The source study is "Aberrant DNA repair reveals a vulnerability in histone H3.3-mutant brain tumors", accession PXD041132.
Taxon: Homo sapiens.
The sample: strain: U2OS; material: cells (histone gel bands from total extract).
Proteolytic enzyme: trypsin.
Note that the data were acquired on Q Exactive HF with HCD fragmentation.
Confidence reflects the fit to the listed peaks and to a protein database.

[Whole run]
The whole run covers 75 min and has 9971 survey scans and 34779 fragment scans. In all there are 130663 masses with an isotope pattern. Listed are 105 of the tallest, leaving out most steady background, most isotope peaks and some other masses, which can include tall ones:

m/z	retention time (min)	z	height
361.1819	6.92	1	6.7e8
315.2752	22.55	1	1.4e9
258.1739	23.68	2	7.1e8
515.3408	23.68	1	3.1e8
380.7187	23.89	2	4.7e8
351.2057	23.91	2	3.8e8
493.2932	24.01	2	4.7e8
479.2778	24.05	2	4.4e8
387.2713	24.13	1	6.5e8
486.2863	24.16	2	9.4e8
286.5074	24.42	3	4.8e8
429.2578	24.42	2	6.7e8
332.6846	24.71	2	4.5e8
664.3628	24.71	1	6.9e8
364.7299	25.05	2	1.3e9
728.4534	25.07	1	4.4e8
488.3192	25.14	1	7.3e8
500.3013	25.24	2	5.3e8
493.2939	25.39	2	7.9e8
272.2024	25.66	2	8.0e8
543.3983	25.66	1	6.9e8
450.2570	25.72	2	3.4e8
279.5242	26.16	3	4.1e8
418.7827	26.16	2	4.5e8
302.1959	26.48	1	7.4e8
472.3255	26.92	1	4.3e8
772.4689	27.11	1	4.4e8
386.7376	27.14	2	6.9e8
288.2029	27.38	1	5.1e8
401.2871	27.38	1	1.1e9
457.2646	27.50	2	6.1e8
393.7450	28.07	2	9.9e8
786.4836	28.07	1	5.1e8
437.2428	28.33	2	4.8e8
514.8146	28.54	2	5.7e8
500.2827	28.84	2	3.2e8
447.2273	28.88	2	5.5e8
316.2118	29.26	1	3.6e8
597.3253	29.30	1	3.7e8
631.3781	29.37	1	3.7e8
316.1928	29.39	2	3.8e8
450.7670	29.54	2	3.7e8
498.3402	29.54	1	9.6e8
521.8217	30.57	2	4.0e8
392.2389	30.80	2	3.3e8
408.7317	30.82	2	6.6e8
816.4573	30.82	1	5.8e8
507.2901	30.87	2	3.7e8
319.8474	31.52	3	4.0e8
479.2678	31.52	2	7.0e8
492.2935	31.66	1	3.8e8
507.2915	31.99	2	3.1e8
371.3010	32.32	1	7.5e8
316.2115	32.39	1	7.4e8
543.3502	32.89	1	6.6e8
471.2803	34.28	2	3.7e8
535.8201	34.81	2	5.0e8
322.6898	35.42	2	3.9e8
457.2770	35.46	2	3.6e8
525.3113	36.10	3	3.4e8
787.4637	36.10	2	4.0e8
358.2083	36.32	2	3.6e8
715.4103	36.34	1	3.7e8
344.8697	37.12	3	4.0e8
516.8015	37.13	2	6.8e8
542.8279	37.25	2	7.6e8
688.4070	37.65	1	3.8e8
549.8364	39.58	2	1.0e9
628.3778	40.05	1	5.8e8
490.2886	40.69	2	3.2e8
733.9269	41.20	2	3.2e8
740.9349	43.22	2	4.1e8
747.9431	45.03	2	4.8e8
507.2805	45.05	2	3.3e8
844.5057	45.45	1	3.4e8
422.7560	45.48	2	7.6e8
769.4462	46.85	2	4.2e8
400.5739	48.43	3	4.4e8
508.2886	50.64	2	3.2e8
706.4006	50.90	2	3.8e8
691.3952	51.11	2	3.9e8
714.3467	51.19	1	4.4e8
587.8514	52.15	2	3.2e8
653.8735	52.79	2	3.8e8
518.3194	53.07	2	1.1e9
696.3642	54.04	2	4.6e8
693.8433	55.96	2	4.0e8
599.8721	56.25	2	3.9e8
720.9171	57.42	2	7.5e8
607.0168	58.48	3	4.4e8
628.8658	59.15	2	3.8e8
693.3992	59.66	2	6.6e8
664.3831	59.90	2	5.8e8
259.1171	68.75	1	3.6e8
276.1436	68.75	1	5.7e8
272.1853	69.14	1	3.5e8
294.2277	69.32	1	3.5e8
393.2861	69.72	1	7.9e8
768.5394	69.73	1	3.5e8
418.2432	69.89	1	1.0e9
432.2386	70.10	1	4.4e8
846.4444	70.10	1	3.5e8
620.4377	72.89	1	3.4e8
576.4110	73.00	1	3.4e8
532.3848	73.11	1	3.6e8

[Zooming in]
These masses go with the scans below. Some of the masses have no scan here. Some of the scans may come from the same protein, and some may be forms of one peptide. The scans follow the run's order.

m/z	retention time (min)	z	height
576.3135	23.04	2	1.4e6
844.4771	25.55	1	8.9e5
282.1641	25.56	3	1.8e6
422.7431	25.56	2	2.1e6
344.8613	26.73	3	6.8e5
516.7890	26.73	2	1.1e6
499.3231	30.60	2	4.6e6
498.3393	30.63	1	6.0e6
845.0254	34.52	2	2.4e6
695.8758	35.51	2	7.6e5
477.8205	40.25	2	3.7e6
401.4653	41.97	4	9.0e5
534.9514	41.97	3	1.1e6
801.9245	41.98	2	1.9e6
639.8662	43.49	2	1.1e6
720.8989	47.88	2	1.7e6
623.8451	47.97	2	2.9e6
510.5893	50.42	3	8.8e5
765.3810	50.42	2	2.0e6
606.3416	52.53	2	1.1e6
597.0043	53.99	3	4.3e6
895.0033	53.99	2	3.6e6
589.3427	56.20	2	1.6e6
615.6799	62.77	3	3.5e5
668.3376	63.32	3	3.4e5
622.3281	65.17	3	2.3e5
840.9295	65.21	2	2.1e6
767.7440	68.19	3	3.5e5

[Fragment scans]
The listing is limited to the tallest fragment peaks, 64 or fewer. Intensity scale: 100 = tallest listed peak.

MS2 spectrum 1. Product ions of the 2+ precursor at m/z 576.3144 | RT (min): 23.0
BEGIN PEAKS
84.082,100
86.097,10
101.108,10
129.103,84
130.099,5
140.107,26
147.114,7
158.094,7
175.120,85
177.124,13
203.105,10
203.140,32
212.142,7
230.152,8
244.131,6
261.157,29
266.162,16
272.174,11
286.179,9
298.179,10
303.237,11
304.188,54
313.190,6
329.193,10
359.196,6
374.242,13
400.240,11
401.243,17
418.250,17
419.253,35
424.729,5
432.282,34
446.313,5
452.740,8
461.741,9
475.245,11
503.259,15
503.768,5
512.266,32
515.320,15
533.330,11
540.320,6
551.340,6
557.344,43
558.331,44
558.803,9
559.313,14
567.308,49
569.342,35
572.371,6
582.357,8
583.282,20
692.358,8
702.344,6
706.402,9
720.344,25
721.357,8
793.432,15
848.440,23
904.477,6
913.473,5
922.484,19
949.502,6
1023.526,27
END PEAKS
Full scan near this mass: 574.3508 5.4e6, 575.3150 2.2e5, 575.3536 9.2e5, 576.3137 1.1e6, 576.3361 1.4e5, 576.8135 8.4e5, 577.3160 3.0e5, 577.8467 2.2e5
Marked peaks: none
Shortlist: unassigned

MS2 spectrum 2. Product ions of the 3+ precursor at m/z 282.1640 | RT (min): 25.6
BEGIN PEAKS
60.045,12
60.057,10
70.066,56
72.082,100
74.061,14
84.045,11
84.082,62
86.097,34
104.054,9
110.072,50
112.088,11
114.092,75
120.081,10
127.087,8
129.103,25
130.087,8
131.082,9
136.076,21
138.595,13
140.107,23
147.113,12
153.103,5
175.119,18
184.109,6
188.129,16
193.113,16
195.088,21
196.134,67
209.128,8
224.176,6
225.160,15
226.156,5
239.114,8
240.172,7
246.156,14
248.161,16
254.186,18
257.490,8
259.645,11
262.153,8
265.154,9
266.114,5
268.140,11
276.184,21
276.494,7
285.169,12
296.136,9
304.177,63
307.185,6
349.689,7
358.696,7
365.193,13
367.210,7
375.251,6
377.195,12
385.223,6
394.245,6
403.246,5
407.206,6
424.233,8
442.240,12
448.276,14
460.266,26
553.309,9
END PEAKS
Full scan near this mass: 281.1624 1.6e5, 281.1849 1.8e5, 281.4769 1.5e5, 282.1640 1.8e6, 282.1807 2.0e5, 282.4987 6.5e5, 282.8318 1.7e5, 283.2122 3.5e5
Marked peaks:
72.082	imm V
74.061	y1++
84.082	imm K-NH3
110.072	imm H
112.088	imm R-NH3
120.081	imm F
129.103	y1-H2O
130.087	y1-NH3
147.113	y1
184.109	y3-H2O++
193.113	y3++
248.161	y2
262.153	y5-H2O++
276.184	a2
276.494	prec-NH3+++
296.136	internal-GHT
304.177	b2
349.689	b6++
367.210	y3-H2O
375.251	a3
385.223	y3
403.246	b3
424.233	y4-H2O
442.240	y4
460.266	b4
Shortlist:
- RFVGHTK, 98%

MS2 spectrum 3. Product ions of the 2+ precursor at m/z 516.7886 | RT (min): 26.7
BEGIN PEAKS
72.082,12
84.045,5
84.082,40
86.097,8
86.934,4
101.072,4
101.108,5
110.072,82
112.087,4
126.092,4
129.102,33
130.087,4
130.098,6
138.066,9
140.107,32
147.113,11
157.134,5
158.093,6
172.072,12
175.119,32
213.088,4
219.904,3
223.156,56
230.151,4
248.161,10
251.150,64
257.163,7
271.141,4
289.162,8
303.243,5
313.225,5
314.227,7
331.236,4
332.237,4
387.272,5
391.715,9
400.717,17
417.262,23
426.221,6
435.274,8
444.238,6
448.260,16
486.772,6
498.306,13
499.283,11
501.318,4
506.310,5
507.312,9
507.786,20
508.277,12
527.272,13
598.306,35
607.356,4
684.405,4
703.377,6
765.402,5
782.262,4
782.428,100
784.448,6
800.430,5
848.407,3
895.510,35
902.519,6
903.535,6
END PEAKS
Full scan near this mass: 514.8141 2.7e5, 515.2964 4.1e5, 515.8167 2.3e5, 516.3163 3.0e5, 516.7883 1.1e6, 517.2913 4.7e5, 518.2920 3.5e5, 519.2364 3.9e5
Marked peaks:
86.097	imm L/I
110.072	imm H
112.087	imm R-NH3
158.093	y1-NH3
175.119	y1
223.156	a2
251.150	b2
289.162	y3
391.715	y7++
417.262	b3-H2O
426.221	y4
435.274	b3
448.260	y8++
506.310	b4
507.786	prec-H2O++
508.277	prec-NH3++
527.272	y5
598.306	y6
607.356	b5
765.402	y7-NH3
782.428	y7
895.510	y8
Shortlist:
- HLK[+56.0262]ATHGGR, 90%

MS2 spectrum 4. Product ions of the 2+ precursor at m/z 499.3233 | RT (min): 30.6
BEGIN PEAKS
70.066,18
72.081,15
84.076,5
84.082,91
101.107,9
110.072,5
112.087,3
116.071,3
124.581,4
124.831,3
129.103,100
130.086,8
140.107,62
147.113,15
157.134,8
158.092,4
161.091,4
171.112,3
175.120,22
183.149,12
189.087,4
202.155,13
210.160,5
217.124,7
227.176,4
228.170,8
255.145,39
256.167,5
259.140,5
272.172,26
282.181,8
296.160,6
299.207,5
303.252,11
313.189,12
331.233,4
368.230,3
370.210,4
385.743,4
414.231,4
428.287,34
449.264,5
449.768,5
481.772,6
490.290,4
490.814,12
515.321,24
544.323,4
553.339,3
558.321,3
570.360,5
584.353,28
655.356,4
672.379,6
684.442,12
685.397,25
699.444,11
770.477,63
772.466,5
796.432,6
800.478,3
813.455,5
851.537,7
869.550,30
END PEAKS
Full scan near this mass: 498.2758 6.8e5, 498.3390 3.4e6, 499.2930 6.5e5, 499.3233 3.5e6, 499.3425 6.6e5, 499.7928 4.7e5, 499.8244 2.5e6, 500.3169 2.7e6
Marked peaks:
70.066	imm P
72.081	imm V
84.082	imm K-NH3
101.107	a1
129.103	y1-H2O
130.086	y1-NH3
147.113	y1
282.181	b3-NH3
299.207	b3
490.814	prec-NH3++
515.321	y5
699.444	y6
851.537	b8
869.550	y8
Shortlist:
- KLGK[+56.0262]VAPTK, 65%

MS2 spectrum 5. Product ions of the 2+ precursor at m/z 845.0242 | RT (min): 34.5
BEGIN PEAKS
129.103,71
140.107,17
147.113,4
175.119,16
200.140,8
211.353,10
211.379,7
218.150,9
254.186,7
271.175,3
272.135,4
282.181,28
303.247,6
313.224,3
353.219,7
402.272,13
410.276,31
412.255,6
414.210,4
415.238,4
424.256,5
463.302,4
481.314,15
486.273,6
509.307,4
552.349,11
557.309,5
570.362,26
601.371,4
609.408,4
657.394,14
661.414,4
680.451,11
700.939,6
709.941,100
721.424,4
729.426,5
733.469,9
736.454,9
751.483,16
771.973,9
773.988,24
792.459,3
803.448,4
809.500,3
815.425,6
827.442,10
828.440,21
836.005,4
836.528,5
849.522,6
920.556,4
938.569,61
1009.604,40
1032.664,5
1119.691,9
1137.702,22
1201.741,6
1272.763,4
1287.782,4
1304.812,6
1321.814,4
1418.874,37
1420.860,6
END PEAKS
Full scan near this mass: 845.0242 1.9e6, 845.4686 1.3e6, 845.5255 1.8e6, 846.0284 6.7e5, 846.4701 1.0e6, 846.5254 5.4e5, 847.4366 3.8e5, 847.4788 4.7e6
Marked peaks: none
Shortlist: no reliable match

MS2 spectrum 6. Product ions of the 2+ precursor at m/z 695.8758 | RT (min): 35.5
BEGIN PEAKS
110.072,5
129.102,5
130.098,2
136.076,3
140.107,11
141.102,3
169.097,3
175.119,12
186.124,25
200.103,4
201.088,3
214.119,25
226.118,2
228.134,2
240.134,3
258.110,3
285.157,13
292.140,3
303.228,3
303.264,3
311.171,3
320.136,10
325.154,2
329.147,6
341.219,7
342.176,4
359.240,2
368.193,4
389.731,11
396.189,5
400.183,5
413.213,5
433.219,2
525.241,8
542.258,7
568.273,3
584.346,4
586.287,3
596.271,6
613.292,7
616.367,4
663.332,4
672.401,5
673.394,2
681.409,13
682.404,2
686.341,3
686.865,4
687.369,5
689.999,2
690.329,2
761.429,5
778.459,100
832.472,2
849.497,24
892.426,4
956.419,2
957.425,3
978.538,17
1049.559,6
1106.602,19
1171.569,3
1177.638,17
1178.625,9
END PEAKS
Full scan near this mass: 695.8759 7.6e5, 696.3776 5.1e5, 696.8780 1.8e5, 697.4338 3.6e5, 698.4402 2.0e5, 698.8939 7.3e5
Marked peaks:
141.102	internal-AP-CO
169.097	internal-AP
175.119	y1
186.124	a2
200.103	internal-AGA
201.088	internal-AE
214.119	b2
226.118	internal-PQ
228.134	internal-VAG
258.110	internal-GAE
285.157	b3
325.154	b4-NH3
329.147	internal-AGAE
342.176	b4
359.240	y2
389.731	y6++
396.189	b5-NH3
413.213	b5
542.258	b6
584.346	y4
596.271	b7-NH3
613.292	b7
681.409	y5
686.865	prec-H2O++
687.369	prec-NH3++
761.429	y6-NH3
778.459	y6
832.472	y7-NH3
849.497	y7
978.538	y8
1049.559	y9
1106.602	y10
1177.638	y11
Shortlist:
- NVAGAEAPPPQK[+56.0262]R, 90%

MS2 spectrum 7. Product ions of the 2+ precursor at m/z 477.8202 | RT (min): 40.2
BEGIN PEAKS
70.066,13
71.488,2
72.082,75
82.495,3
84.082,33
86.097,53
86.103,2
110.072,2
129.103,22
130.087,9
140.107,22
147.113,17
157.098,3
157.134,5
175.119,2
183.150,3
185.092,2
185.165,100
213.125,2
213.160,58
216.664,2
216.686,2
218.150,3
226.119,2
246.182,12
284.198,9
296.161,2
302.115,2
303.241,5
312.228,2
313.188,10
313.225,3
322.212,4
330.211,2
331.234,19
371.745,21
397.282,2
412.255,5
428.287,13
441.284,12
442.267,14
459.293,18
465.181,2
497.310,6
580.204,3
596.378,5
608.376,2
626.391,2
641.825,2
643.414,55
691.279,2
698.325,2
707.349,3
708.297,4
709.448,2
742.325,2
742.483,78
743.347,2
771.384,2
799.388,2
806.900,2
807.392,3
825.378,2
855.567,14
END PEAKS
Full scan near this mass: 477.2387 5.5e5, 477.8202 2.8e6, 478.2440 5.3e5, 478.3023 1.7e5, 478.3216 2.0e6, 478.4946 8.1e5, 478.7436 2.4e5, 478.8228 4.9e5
Marked peaks:
72.082	imm V
84.082	imm K-NH3
86.097	imm L/I
129.103	y1-H2O
130.087	y1-NH3
147.113	y1
185.165	a2
213.160	b2
284.198	internal-VK[+56.0262]
312.228	b3
313.188	internal-K[+56.0262]Q
313.225	y2-H2O
322.212	y4++
331.234	y2
371.745	y5++
397.282	internal-LVK[+56.0262]
412.255	internal-VK[+56.0262]Q
428.287	y6++
441.284	y3-H2O
442.267	y3-NH3
459.293	y3
497.310	internal-K[+56.0262]QK[+56.0262]
596.378	internal-VK[+56.0262]QK[+56.0262]
626.391	y4-NH3
643.414	y4
742.483	y5
855.567	y6
Shortlist:
- VLVK[+56.0262]QK[+56.0262]K, 90%

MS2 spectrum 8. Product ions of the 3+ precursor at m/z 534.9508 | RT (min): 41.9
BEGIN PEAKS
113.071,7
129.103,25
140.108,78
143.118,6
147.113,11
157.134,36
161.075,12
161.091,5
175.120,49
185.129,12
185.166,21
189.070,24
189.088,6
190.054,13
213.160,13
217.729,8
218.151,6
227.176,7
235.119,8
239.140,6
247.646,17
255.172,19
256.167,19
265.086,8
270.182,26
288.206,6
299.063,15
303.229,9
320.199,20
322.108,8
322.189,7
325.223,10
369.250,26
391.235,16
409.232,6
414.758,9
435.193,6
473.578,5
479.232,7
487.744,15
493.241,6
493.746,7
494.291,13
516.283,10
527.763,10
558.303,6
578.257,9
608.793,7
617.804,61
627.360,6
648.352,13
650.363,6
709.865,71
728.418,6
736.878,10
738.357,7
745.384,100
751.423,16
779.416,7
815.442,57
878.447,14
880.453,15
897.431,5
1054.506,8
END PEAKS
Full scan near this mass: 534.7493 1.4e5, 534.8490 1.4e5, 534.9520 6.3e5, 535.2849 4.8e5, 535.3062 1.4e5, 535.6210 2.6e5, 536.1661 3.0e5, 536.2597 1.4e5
Marked peaks:
157.134	a2
175.120	y1
185.129	b2
235.119	internal-PH
247.646	y3++
256.167	internal-AK[+56.0262]
369.250	b3
473.578	y10+++
479.232	y7-NH3++
487.744	y7++
516.283	internal-AK[+56.0262]YP
527.763	y8-NH3++
578.257	internal-PHVED
608.793	y9-H2O++
617.804	y9++
709.865	y10++
736.878	y11-NH3++
738.357	y5
745.384	y11++
1054.506	y8-NH3
Shortlist:
- IAK[+56.0262]YPHVEDYRR, 90%

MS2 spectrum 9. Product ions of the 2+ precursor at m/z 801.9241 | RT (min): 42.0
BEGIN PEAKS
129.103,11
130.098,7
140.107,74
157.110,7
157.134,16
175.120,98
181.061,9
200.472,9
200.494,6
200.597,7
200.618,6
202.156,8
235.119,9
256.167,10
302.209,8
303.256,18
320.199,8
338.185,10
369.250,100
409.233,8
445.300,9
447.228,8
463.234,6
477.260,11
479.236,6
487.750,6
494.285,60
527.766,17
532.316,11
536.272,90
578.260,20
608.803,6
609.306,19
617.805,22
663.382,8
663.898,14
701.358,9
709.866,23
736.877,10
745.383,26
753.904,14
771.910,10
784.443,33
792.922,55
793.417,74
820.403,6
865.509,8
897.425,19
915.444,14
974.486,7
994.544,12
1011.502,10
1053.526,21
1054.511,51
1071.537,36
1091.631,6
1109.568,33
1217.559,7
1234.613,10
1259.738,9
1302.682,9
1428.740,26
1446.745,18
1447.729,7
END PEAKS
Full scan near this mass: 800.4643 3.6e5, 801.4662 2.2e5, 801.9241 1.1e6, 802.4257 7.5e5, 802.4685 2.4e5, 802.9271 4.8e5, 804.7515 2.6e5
The same neutral mass as scan 8, in a different charge state and at about the same time. Shared peaks include that scan's b3, y1, y7++, y9++, y10++ and y11++.
Marked peaks:
157.110	y1-H2O
157.134	a2
175.120	y1
235.119	internal-PH
256.167	internal-AK[+56.0262]
369.250	b3
463.234	internal-PHVE
477.260	y3-NH3
479.236	y7-NH3++
487.750	y7++
494.285	y3
527.766	y8-NH3++
532.316	b4
536.272	y8++
578.260	internal-PHVED
608.803	y9-H2O++
609.306	y4
617.805	y9++
701.358	y10-NH3++
709.866	y10++
736.877	y11-NH3++
745.383	y11++
792.922	prec-H2O++
793.417	prec-NH3++
820.403	y6-NH3
865.509	b7
974.486	y7
994.544	b8
1053.526	y8-H2O
1054.511	y8-NH3
1071.537	y8
1109.568	b9
1217.559	y9-NH3
1234.613	y9
1428.740	b11
Shortlist:
- IAK[+56.0262]YPHVEDYRR, 90%

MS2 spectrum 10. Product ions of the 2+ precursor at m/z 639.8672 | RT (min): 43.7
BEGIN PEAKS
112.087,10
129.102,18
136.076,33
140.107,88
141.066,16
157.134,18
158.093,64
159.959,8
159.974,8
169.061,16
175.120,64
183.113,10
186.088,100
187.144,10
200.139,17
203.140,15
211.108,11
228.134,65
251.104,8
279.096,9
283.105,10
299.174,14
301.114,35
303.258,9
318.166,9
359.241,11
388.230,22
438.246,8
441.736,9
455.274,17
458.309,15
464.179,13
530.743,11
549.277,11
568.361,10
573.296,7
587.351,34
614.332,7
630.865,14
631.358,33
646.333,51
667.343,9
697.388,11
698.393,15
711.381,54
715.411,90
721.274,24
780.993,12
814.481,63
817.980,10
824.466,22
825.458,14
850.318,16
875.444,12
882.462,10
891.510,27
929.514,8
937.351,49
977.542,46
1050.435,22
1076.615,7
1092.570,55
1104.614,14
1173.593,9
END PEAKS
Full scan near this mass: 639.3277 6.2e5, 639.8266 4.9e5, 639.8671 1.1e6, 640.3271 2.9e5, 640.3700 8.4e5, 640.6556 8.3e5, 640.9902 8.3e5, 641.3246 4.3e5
Marked peaks:
112.087	imm R-NH3
158.093	a2
169.061	b2-NH3
175.120	y1
186.088	b2
299.174	b3
388.230	y3
438.246	b4-NH3
455.274	b4
568.361	b5
614.332	y5
630.865	prec-H2O++
631.358	prec-NH3++
711.381	y6
824.466	y7
891.510	b8
1076.615	y9-NH3
1104.614	b10
Shortlist:
- ANIRLPPEVNR, 99%

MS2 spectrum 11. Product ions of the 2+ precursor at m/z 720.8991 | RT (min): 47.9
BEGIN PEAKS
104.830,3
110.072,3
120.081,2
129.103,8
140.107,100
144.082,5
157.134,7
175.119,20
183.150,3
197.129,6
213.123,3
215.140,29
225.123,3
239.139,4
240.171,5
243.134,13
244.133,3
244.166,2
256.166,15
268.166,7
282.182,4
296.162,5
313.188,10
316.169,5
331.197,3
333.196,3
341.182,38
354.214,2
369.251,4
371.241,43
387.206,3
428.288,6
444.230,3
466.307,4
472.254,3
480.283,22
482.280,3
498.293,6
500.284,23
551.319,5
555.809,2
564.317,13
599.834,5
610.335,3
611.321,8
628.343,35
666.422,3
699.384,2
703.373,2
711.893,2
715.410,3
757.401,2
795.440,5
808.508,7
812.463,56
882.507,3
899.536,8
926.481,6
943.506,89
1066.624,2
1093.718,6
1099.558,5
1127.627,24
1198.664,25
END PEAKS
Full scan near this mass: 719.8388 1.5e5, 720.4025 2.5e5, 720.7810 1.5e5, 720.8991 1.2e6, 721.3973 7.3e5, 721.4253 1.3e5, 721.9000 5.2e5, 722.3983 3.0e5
Marked peaks:
175.119	y1
197.129	internal-PV
215.140	a2
225.123	b2-H2O
243.134	b2
256.166	internal-AK[+56.0262]
296.162	b3-H2O
313.188	internal-K[+56.0262]Q
316.169	internal-K[+56.0262]M
354.214	y3-NH3
369.251	internal-LAK[+56.0262]
371.241	y3
387.206	internal-AK[+56.0262]M
444.230	internal-MK[+56.0262]Q
472.254	y7++
480.283	b4-H2O
498.293	b4
500.284	y4
555.809	y8-NH3++
564.317	y8++
599.834	y9++
610.335	y5-H2O
611.321	b5-H2O
628.343	y5
711.893	prec-H2O++
795.440	b6-H2O
812.463	y6
926.481	y7-NH3
943.506	y7
1127.627	y8
1198.664	y9
Shortlist:
- ELAK[+56.0262]MK[+56.0262]QEPVR, 90%

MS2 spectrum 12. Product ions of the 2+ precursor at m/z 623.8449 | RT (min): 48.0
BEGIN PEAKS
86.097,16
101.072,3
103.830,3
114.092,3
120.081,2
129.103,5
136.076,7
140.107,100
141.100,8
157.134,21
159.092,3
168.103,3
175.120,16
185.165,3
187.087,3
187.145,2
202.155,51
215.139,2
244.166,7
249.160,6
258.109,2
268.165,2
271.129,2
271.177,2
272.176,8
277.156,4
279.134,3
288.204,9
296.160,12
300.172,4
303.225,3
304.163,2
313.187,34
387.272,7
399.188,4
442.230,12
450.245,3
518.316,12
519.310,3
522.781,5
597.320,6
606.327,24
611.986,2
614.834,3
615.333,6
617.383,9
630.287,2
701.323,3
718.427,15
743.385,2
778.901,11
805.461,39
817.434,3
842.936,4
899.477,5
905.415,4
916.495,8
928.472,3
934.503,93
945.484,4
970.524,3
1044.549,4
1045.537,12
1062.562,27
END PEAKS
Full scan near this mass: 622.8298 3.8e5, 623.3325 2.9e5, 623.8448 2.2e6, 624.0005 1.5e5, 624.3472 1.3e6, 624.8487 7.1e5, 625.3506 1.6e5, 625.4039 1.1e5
Marked peaks:
86.097	imm L/I
101.072	imm Q
157.134	a1
175.120	y1
258.109	internal-QE
271.177	y2-NH3
288.204	y2
296.160	b2-NH3
313.187	b2
387.272	y3
442.230	b3
518.316	y4
522.781	y9-H2O++
615.333	prec-NH3++
617.383	y5
718.427	y6
805.461	y7
916.495	y8-H2O
934.503	y8
1044.549	y9-H2O
1045.537	y9-NH3
1062.562	y9
Shortlist:
- K[+56.0262]QESTVMVLR, 90%

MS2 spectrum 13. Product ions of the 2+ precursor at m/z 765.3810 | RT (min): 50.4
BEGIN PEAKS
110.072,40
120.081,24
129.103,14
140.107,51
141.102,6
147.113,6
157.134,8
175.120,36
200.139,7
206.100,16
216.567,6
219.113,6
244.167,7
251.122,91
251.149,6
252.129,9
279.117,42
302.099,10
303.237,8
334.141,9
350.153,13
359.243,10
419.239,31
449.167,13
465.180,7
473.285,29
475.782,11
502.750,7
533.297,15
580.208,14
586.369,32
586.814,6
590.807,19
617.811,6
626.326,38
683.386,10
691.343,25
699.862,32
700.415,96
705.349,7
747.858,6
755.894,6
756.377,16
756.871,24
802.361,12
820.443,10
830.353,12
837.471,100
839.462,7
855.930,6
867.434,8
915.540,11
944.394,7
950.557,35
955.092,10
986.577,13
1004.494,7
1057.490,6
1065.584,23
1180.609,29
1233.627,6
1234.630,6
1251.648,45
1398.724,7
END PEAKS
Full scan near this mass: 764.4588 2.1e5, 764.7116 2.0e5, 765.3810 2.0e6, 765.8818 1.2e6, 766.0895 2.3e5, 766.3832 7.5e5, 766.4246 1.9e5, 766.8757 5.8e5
Marked peaks:
110.072	imm H
120.081	imm F
175.120	y1
219.113	internal-FA
251.122	a2
251.149	internal-LH
279.117	b2
302.099	internal-ADD
334.141	internal-FAD
350.153	b3
359.243	y2
419.239	y6++
449.167	internal-FADD
465.180	b4
473.285	y3
475.782	y7++
533.297	y8++
580.208	b5
586.369	y4
590.807	y9++
617.811	y10-NH3++
626.326	y10++
683.386	y5-NH3
691.343	y11-NH3++
699.862	y11++
700.415	y5
756.377	prec-H2O++
756.871	prec-NH3++
802.361	a7
820.443	y6-NH3
830.353	b7
837.471	y6
944.394	b8
950.557	y7
1057.490	b9
1065.584	y8
1180.609	y9
1233.627	y10-H2O
1234.630	y10-NH3
1251.648	y10
1398.724	y11
Shortlist:
- MFADDLHNLNK[+56.0262]R, 90%

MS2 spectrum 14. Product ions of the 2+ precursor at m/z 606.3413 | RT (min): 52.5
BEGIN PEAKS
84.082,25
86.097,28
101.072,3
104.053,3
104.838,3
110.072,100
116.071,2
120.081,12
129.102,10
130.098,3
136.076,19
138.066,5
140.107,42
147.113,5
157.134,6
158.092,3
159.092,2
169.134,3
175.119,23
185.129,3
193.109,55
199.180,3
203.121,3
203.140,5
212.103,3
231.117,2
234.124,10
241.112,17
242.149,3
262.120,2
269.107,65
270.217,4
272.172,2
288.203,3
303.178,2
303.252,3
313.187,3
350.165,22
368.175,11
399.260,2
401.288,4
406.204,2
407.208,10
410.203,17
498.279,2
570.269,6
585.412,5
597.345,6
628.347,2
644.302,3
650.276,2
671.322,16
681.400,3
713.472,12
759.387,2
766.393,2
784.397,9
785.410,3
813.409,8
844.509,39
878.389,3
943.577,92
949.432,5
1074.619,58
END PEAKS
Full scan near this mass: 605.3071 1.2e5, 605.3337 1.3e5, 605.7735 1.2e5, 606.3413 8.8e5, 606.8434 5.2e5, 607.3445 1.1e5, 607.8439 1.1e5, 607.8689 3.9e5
Marked peaks:
86.097	imm L/I
101.072	imm Q
104.053	imm M
110.072	imm H
158.092	y1-NH3
175.119	y1
203.121	internal-MV-CO
231.117	internal-MV
241.112	a2
269.107	b2
288.203	y2
313.187	internal-QK[+56.0262]
350.165	b3-H2O
368.175	b3
401.288	y3
406.204	b6++
585.412	y4
713.472	y5
844.509	y6
943.577	y7
1074.619	y8
Shortlist:
- HMVMQK[+56.0262]LLR, 90%

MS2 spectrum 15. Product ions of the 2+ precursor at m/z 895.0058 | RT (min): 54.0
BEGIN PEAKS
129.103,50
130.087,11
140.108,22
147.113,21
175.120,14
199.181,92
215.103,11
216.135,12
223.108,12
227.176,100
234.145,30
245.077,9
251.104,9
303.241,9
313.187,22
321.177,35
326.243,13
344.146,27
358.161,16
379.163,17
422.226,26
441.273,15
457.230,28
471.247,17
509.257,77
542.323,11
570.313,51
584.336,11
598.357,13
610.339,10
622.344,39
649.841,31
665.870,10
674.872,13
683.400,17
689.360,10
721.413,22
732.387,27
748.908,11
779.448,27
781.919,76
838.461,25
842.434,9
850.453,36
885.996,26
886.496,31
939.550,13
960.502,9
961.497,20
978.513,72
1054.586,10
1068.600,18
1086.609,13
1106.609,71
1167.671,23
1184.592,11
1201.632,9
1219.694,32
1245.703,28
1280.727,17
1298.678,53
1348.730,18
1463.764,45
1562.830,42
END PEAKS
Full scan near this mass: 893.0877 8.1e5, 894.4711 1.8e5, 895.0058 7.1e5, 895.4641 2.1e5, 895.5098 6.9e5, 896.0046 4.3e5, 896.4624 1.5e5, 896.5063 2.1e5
Marked peaks:
129.103	y1-H2O
130.087	y1-NH3
147.113	y1
199.181	a2
215.103	internal-VD
216.135	y2-H2O
227.176	b2
234.145	y2
245.077	internal-DE
321.177	y3
326.243	b3
344.146	internal-VDE
358.161	internal-DEL
422.226	y4
441.273	b4
457.230	internal-IVDE
509.257	y5
542.323	a5
570.313	b5
584.336	b10++
622.344	y6
665.870	y12-H2O++
674.872	y12++
683.400	b6
721.413	y7
732.387	y13++
781.919	y14++
838.461	y15++
850.453	y8
885.996	prec-H2O++
886.496	prec-NH3++
939.550	b8
960.502	y9-H2O
978.513	y9
1068.600	b9
1106.609	y10
1167.671	b10
1219.694	y11
1348.730	y12
1463.764	y13
1562.830	y14
Shortlist:
- IIVDELKQEVISTSSK, 99%

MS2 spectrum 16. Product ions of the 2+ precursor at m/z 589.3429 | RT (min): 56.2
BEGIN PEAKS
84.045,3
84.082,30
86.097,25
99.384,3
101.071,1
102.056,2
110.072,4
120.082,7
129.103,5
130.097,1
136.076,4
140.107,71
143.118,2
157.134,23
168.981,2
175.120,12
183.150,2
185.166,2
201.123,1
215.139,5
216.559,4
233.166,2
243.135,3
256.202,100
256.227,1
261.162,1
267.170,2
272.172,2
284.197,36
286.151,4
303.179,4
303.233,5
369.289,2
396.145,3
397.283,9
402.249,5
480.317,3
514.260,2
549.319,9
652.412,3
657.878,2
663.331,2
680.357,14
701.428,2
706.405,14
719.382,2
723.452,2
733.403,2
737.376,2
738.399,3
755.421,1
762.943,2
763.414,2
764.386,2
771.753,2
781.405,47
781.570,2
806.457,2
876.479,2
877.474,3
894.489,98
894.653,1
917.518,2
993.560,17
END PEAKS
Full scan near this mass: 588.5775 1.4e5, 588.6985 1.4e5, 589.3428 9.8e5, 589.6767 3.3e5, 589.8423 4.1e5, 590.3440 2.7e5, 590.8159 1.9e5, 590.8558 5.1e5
Marked peaks:
84.045	imm Q-NH3
86.097	imm L/I
101.071	imm Q
120.082	imm F
157.134	a1
175.120	y1
215.139	internal-IT
256.202	a2
267.170	b2-NH3
284.197	b2
286.151	y2-NH3
303.179	y2
369.289	a3
397.283	b3
402.249	y3
480.317	b4-H2O
549.319	y4
663.331	y5-NH3
680.357	y5
764.386	y6-NH3
781.405	y6
876.479	y7-H2O
894.489	y7
993.560	y8
Shortlist:
- K[+56.0262]VITMFVQR, 90%

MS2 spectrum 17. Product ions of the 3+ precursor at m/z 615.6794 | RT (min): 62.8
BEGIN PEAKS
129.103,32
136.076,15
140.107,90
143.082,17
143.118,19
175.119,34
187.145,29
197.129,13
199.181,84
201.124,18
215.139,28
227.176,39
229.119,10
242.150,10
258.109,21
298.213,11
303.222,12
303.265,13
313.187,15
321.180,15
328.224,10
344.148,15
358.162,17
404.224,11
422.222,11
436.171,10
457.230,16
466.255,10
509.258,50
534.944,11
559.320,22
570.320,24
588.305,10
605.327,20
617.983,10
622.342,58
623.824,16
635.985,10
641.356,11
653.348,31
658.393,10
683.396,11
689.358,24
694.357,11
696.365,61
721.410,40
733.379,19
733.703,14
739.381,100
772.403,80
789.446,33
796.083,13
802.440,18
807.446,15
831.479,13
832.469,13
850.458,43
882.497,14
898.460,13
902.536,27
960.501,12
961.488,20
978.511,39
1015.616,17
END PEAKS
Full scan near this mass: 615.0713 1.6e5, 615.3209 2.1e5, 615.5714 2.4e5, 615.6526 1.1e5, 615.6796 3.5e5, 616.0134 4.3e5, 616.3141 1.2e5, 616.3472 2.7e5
Compared with scan 15, this peptide measures about 56.02 Da heavier. The peaks in common include scan 15's b6, y3, y4, y5, y6, y7, y8 and y9.
Marked peaks:
129.103	y1-H2O
199.181	a2
227.176	b2
321.180	y3
344.148	internal-VDE
358.162	internal-DEL
422.222	y4
457.230	internal-IVDE
509.258	y5
570.320	b5
622.342	y6
683.396	b6
694.357	y12-NH3++
721.410	y7
850.458	y8
960.501	y9-H2O
961.488	y9-NH3
978.511	y9
Shortlist:
- IIVDELK[+56.0262]QEVISTSSK, 90%

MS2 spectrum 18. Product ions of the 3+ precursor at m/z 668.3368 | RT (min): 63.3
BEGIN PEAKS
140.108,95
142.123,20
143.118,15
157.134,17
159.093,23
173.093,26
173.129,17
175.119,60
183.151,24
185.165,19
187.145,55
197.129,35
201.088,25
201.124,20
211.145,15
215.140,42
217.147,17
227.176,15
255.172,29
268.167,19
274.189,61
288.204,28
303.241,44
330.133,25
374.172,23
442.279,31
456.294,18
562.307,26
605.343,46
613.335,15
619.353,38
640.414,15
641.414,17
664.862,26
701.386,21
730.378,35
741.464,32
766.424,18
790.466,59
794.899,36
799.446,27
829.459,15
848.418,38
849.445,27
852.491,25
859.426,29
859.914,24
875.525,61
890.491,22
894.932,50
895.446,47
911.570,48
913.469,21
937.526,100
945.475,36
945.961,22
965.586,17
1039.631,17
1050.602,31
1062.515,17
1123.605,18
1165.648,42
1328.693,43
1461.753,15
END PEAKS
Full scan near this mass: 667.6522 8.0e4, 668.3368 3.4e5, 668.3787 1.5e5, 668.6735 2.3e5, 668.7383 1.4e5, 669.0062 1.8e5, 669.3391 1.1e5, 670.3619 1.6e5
Marked peaks:
173.093	internal-TA
175.119	y1
183.151	internal-PI-CO
187.145	a2
197.129	b2-H2O
201.088	internal-AE
211.145	internal-PI
215.140	b2
268.167	b3-H2O
288.204	y2
330.133	internal-AEE
442.279	y4
605.343	y5
664.862	y11++
730.378	y12++
790.466	y7
794.899	y13++
859.426	y14++
894.932	y15++
937.526	y8
945.475	y16++
1050.602	y9
1165.648	y10
1328.693	y11
Shortlist:
- ITAEEMYDIFGKYGPIR, 99%

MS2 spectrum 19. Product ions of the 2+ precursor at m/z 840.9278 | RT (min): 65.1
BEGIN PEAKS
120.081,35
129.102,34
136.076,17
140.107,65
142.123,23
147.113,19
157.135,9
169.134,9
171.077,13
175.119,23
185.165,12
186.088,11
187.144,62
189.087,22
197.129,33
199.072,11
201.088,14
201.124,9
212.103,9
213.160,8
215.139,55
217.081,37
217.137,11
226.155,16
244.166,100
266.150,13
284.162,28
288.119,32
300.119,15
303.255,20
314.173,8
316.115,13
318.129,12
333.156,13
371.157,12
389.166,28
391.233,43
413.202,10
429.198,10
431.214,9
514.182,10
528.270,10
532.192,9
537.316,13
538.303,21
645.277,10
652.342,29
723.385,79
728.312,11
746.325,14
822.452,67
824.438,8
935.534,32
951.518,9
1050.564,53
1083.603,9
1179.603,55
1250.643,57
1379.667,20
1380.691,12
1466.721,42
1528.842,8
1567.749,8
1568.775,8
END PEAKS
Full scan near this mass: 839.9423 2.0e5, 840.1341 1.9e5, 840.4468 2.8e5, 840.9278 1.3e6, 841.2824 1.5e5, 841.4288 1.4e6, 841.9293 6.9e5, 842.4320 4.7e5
Marked peaks:
120.081	imm F
129.102	y1-H2O
147.113	y1
171.077	internal-TS-H2O
185.165	internal-LV-CO
186.088	internal-AN
187.144	a2
189.087	internal-TS
197.129	b2-H2O
199.072	internal-SE-H2O
201.088	internal-EA
213.160	internal-LV
215.139	b2
217.081	internal-SE
226.155	y2-H2O
244.166	y2
284.162	b3-H2O
288.119	internal-SEA
300.119	internal-TSE-H2O
316.115	internal-AED
318.129	internal-TSE
333.156	internal-ANF
389.166	internal-TSEA
391.233	y3
413.202	b4-H2O
429.198	internal-AEDL
431.214	b4
538.303	y4
652.342	y5
723.385	y6
728.312	b7-H2O
746.325	b7
822.452	y7
935.534	y8
1050.564	y9
1179.603	y10
1250.643	y11
1466.721	y13
Shortlist:
- ITSEAEDLVANFFPK, 99%

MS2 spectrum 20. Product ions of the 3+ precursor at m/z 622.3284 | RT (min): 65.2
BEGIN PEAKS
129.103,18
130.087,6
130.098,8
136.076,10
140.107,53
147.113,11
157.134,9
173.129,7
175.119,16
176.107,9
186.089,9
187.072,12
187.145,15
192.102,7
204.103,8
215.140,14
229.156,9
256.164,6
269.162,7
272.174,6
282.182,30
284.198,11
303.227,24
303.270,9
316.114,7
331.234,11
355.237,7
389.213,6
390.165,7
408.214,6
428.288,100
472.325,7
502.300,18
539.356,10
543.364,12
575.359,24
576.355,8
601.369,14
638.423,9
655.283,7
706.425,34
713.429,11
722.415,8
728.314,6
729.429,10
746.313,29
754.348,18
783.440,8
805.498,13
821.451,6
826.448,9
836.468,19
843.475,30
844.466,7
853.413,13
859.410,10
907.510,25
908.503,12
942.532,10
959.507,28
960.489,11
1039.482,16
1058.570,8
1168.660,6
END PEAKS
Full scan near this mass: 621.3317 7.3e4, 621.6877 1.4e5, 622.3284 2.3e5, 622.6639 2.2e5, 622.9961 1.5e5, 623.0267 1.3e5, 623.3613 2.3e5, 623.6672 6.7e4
Relative to scan 19, this peptide measures about 184.12 Da heavier. Recurring here: that scan's b2, b7 and y1. Moved by the same mass: scan 19's y2 to 428.288 (y3 here), y3 to 575.359 (y4 here), y4 to 722.415 (y5 here), y5 to 836.468 (y6 here), y6 to 907.510 (y7 here).
Marked peaks:
129.103	y1-H2O
130.087	y1-NH3
147.113	y1
187.145	a2
215.140	b2
284.198	internal-LVA
316.114	internal-AED
331.234	y2
428.288	y3
575.359	y4
722.415	y5
728.314	b7-H2O
746.313	b7
836.468	y6
859.410	b8
907.510	y7
Shortlist:
- ITSEAEDLVANFFPK[+56.0262]K, 90%

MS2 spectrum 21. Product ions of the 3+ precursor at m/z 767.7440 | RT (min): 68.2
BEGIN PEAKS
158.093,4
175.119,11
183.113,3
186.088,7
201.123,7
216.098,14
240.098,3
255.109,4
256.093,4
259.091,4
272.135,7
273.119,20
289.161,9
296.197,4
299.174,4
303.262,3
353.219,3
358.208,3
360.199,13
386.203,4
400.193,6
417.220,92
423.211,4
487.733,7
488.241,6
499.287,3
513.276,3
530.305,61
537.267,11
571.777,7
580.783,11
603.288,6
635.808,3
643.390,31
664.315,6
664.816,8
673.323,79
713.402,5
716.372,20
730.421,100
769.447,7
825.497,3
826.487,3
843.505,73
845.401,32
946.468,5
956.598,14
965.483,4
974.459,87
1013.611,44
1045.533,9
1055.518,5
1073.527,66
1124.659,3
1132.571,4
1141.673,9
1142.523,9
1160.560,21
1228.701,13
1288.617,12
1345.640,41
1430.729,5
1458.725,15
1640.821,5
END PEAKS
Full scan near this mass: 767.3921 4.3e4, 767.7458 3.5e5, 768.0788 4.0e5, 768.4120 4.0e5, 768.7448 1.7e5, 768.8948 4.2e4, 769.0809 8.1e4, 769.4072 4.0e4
Marked peaks:
158.093	y1-NH3
175.119	y1
183.113	internal-LS-H2O
186.088	internal-QG
201.123	internal-LS
216.098	internal-SQ
255.109	internal-SQG-H2O
259.091	internal-EE
272.135	y2-NH3
273.119	internal-SQG
289.161	y2
299.174	internal-QGL
360.199	y3
386.203	internal-SQGL
400.193	y4-NH3
417.220	y4
423.211	b7++
487.733	b8++
513.276	y5-NH3
530.305	y5
537.267	b9++
571.777	b10-H2O++
580.783	b10++
603.288	b5
635.808	b11-H2O++
643.390	y6
664.315	b12-H2O++
664.816	b12-NH3++
673.323	b12++
716.372	b6
730.421	y7
825.497	y8-H2O
843.505	y8
946.468	a8
956.598	y9
974.459	b8
1013.611	y10
1045.533	a9
1055.518	b9-H2O
1073.527	b9
1132.571	a10
1141.673	y11
1160.560	b10
1228.701	y12
1288.617	b11
1345.640	b12
1430.729	a13
1458.725	b13
1640.821	b15-H2O
Shortlist:
- [+42.0106]-AAFRDIEEVSQGLLSLLGANR, 99%

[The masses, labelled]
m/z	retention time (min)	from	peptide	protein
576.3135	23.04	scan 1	unassigned	-
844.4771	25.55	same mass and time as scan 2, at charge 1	RFVGHTK	RACK1
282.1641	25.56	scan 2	RFVGHTK	RACK1
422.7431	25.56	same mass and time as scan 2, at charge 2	RFVGHTK	RACK1
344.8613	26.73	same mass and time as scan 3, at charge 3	HLK[+56.0262]ATHGGR	APRT
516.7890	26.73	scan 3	HLK[+56.0262]ATHGGR	APRT
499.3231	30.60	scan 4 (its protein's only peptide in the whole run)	KLGK[+56.0262]VAPTK (uncertain)	CWH43, if the peptide is right (rests on one peptide)
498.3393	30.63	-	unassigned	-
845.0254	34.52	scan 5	unassigned	-
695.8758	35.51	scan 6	NVAGAEAPPPQK[+56.0262]R	METTL1
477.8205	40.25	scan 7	VLVK[+56.0262]QK[+56.0262]K	XRCC5
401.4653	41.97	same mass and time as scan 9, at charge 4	IAK[+56.0262]YPHVEDYRR	PSME3
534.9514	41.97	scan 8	IAK[+56.0262]YPHVEDYRR	PSME3
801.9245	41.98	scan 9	IAK[+56.0262]YPHVEDYRR	PSME3
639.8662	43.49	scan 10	ANIRLPPEVNR	SF3B6
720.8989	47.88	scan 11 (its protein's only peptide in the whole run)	ELAK[+56.0262]MK[+56.0262]QEPVR	RHOC (rests on one peptide)
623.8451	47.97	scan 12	K[+56.0262]QESTVMVLR	PUF60
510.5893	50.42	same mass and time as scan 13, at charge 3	MFADDLHNLNK[+56.0262]R	MRPL51
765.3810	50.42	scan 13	MFADDLHNLNK[+56.0262]R	MRPL51
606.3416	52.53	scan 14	HMVMQK[+56.0262]LLR	PUF60
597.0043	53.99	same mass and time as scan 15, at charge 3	IIVDELKQEVISTSSK	RACK1
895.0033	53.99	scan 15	IIVDELKQEVISTSSK	RACK1
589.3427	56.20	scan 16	K[+56.0262]VITMFVQR	XRCC5
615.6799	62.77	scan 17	IIVDELK[+56.0262]QEVISTSSK	RACK1
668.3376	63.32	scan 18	ITAEEMYDIFGKYGPIR	SF3B6
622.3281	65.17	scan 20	ITSEAEDLVANFFPK[+56.0262]K	PSME3
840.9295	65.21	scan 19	ITSEAEDLVANFFPK	PSME3
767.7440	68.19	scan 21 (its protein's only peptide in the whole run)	[+42.0106]-AAFRDIEEVSQGLLSLLGANR	SPC24 (rests on one peptide)

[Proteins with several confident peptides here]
- Scans 2, 15 and 17: 2 peptides of Small ribosomal subunit protein RACK1 (RACK1, P63244). These scans cover residues 100-106 and 265-280 of its 317 residues.
- Scans 7 and 16: 2 peptides of X-ray repair cross-complementing protein 5 (XRCC5, P13010). These scans cover residues 36-44 and 600-606 of its 732 residues.
- Scans 8, 9, 19 and 20: 3 peptides of Proteasome activator complex subunit 3 (PSME3, P61289). These scans cover residues 22-37 and 193-204 of its 254 residues.
- Scans 10 and 18: 2 peptides of Splicing factor 3B subunit 6 (SF3B6, Q9Y3B4). These scans cover residues 9-19 and 30-46 of its 125 residues.
- Scans 12 and 14: 2 peptides of Poly(U)-binding-splicing factor PUF60 (PUF60, Q9UHX1). These scans cover residues 449-467 of its 559 residues.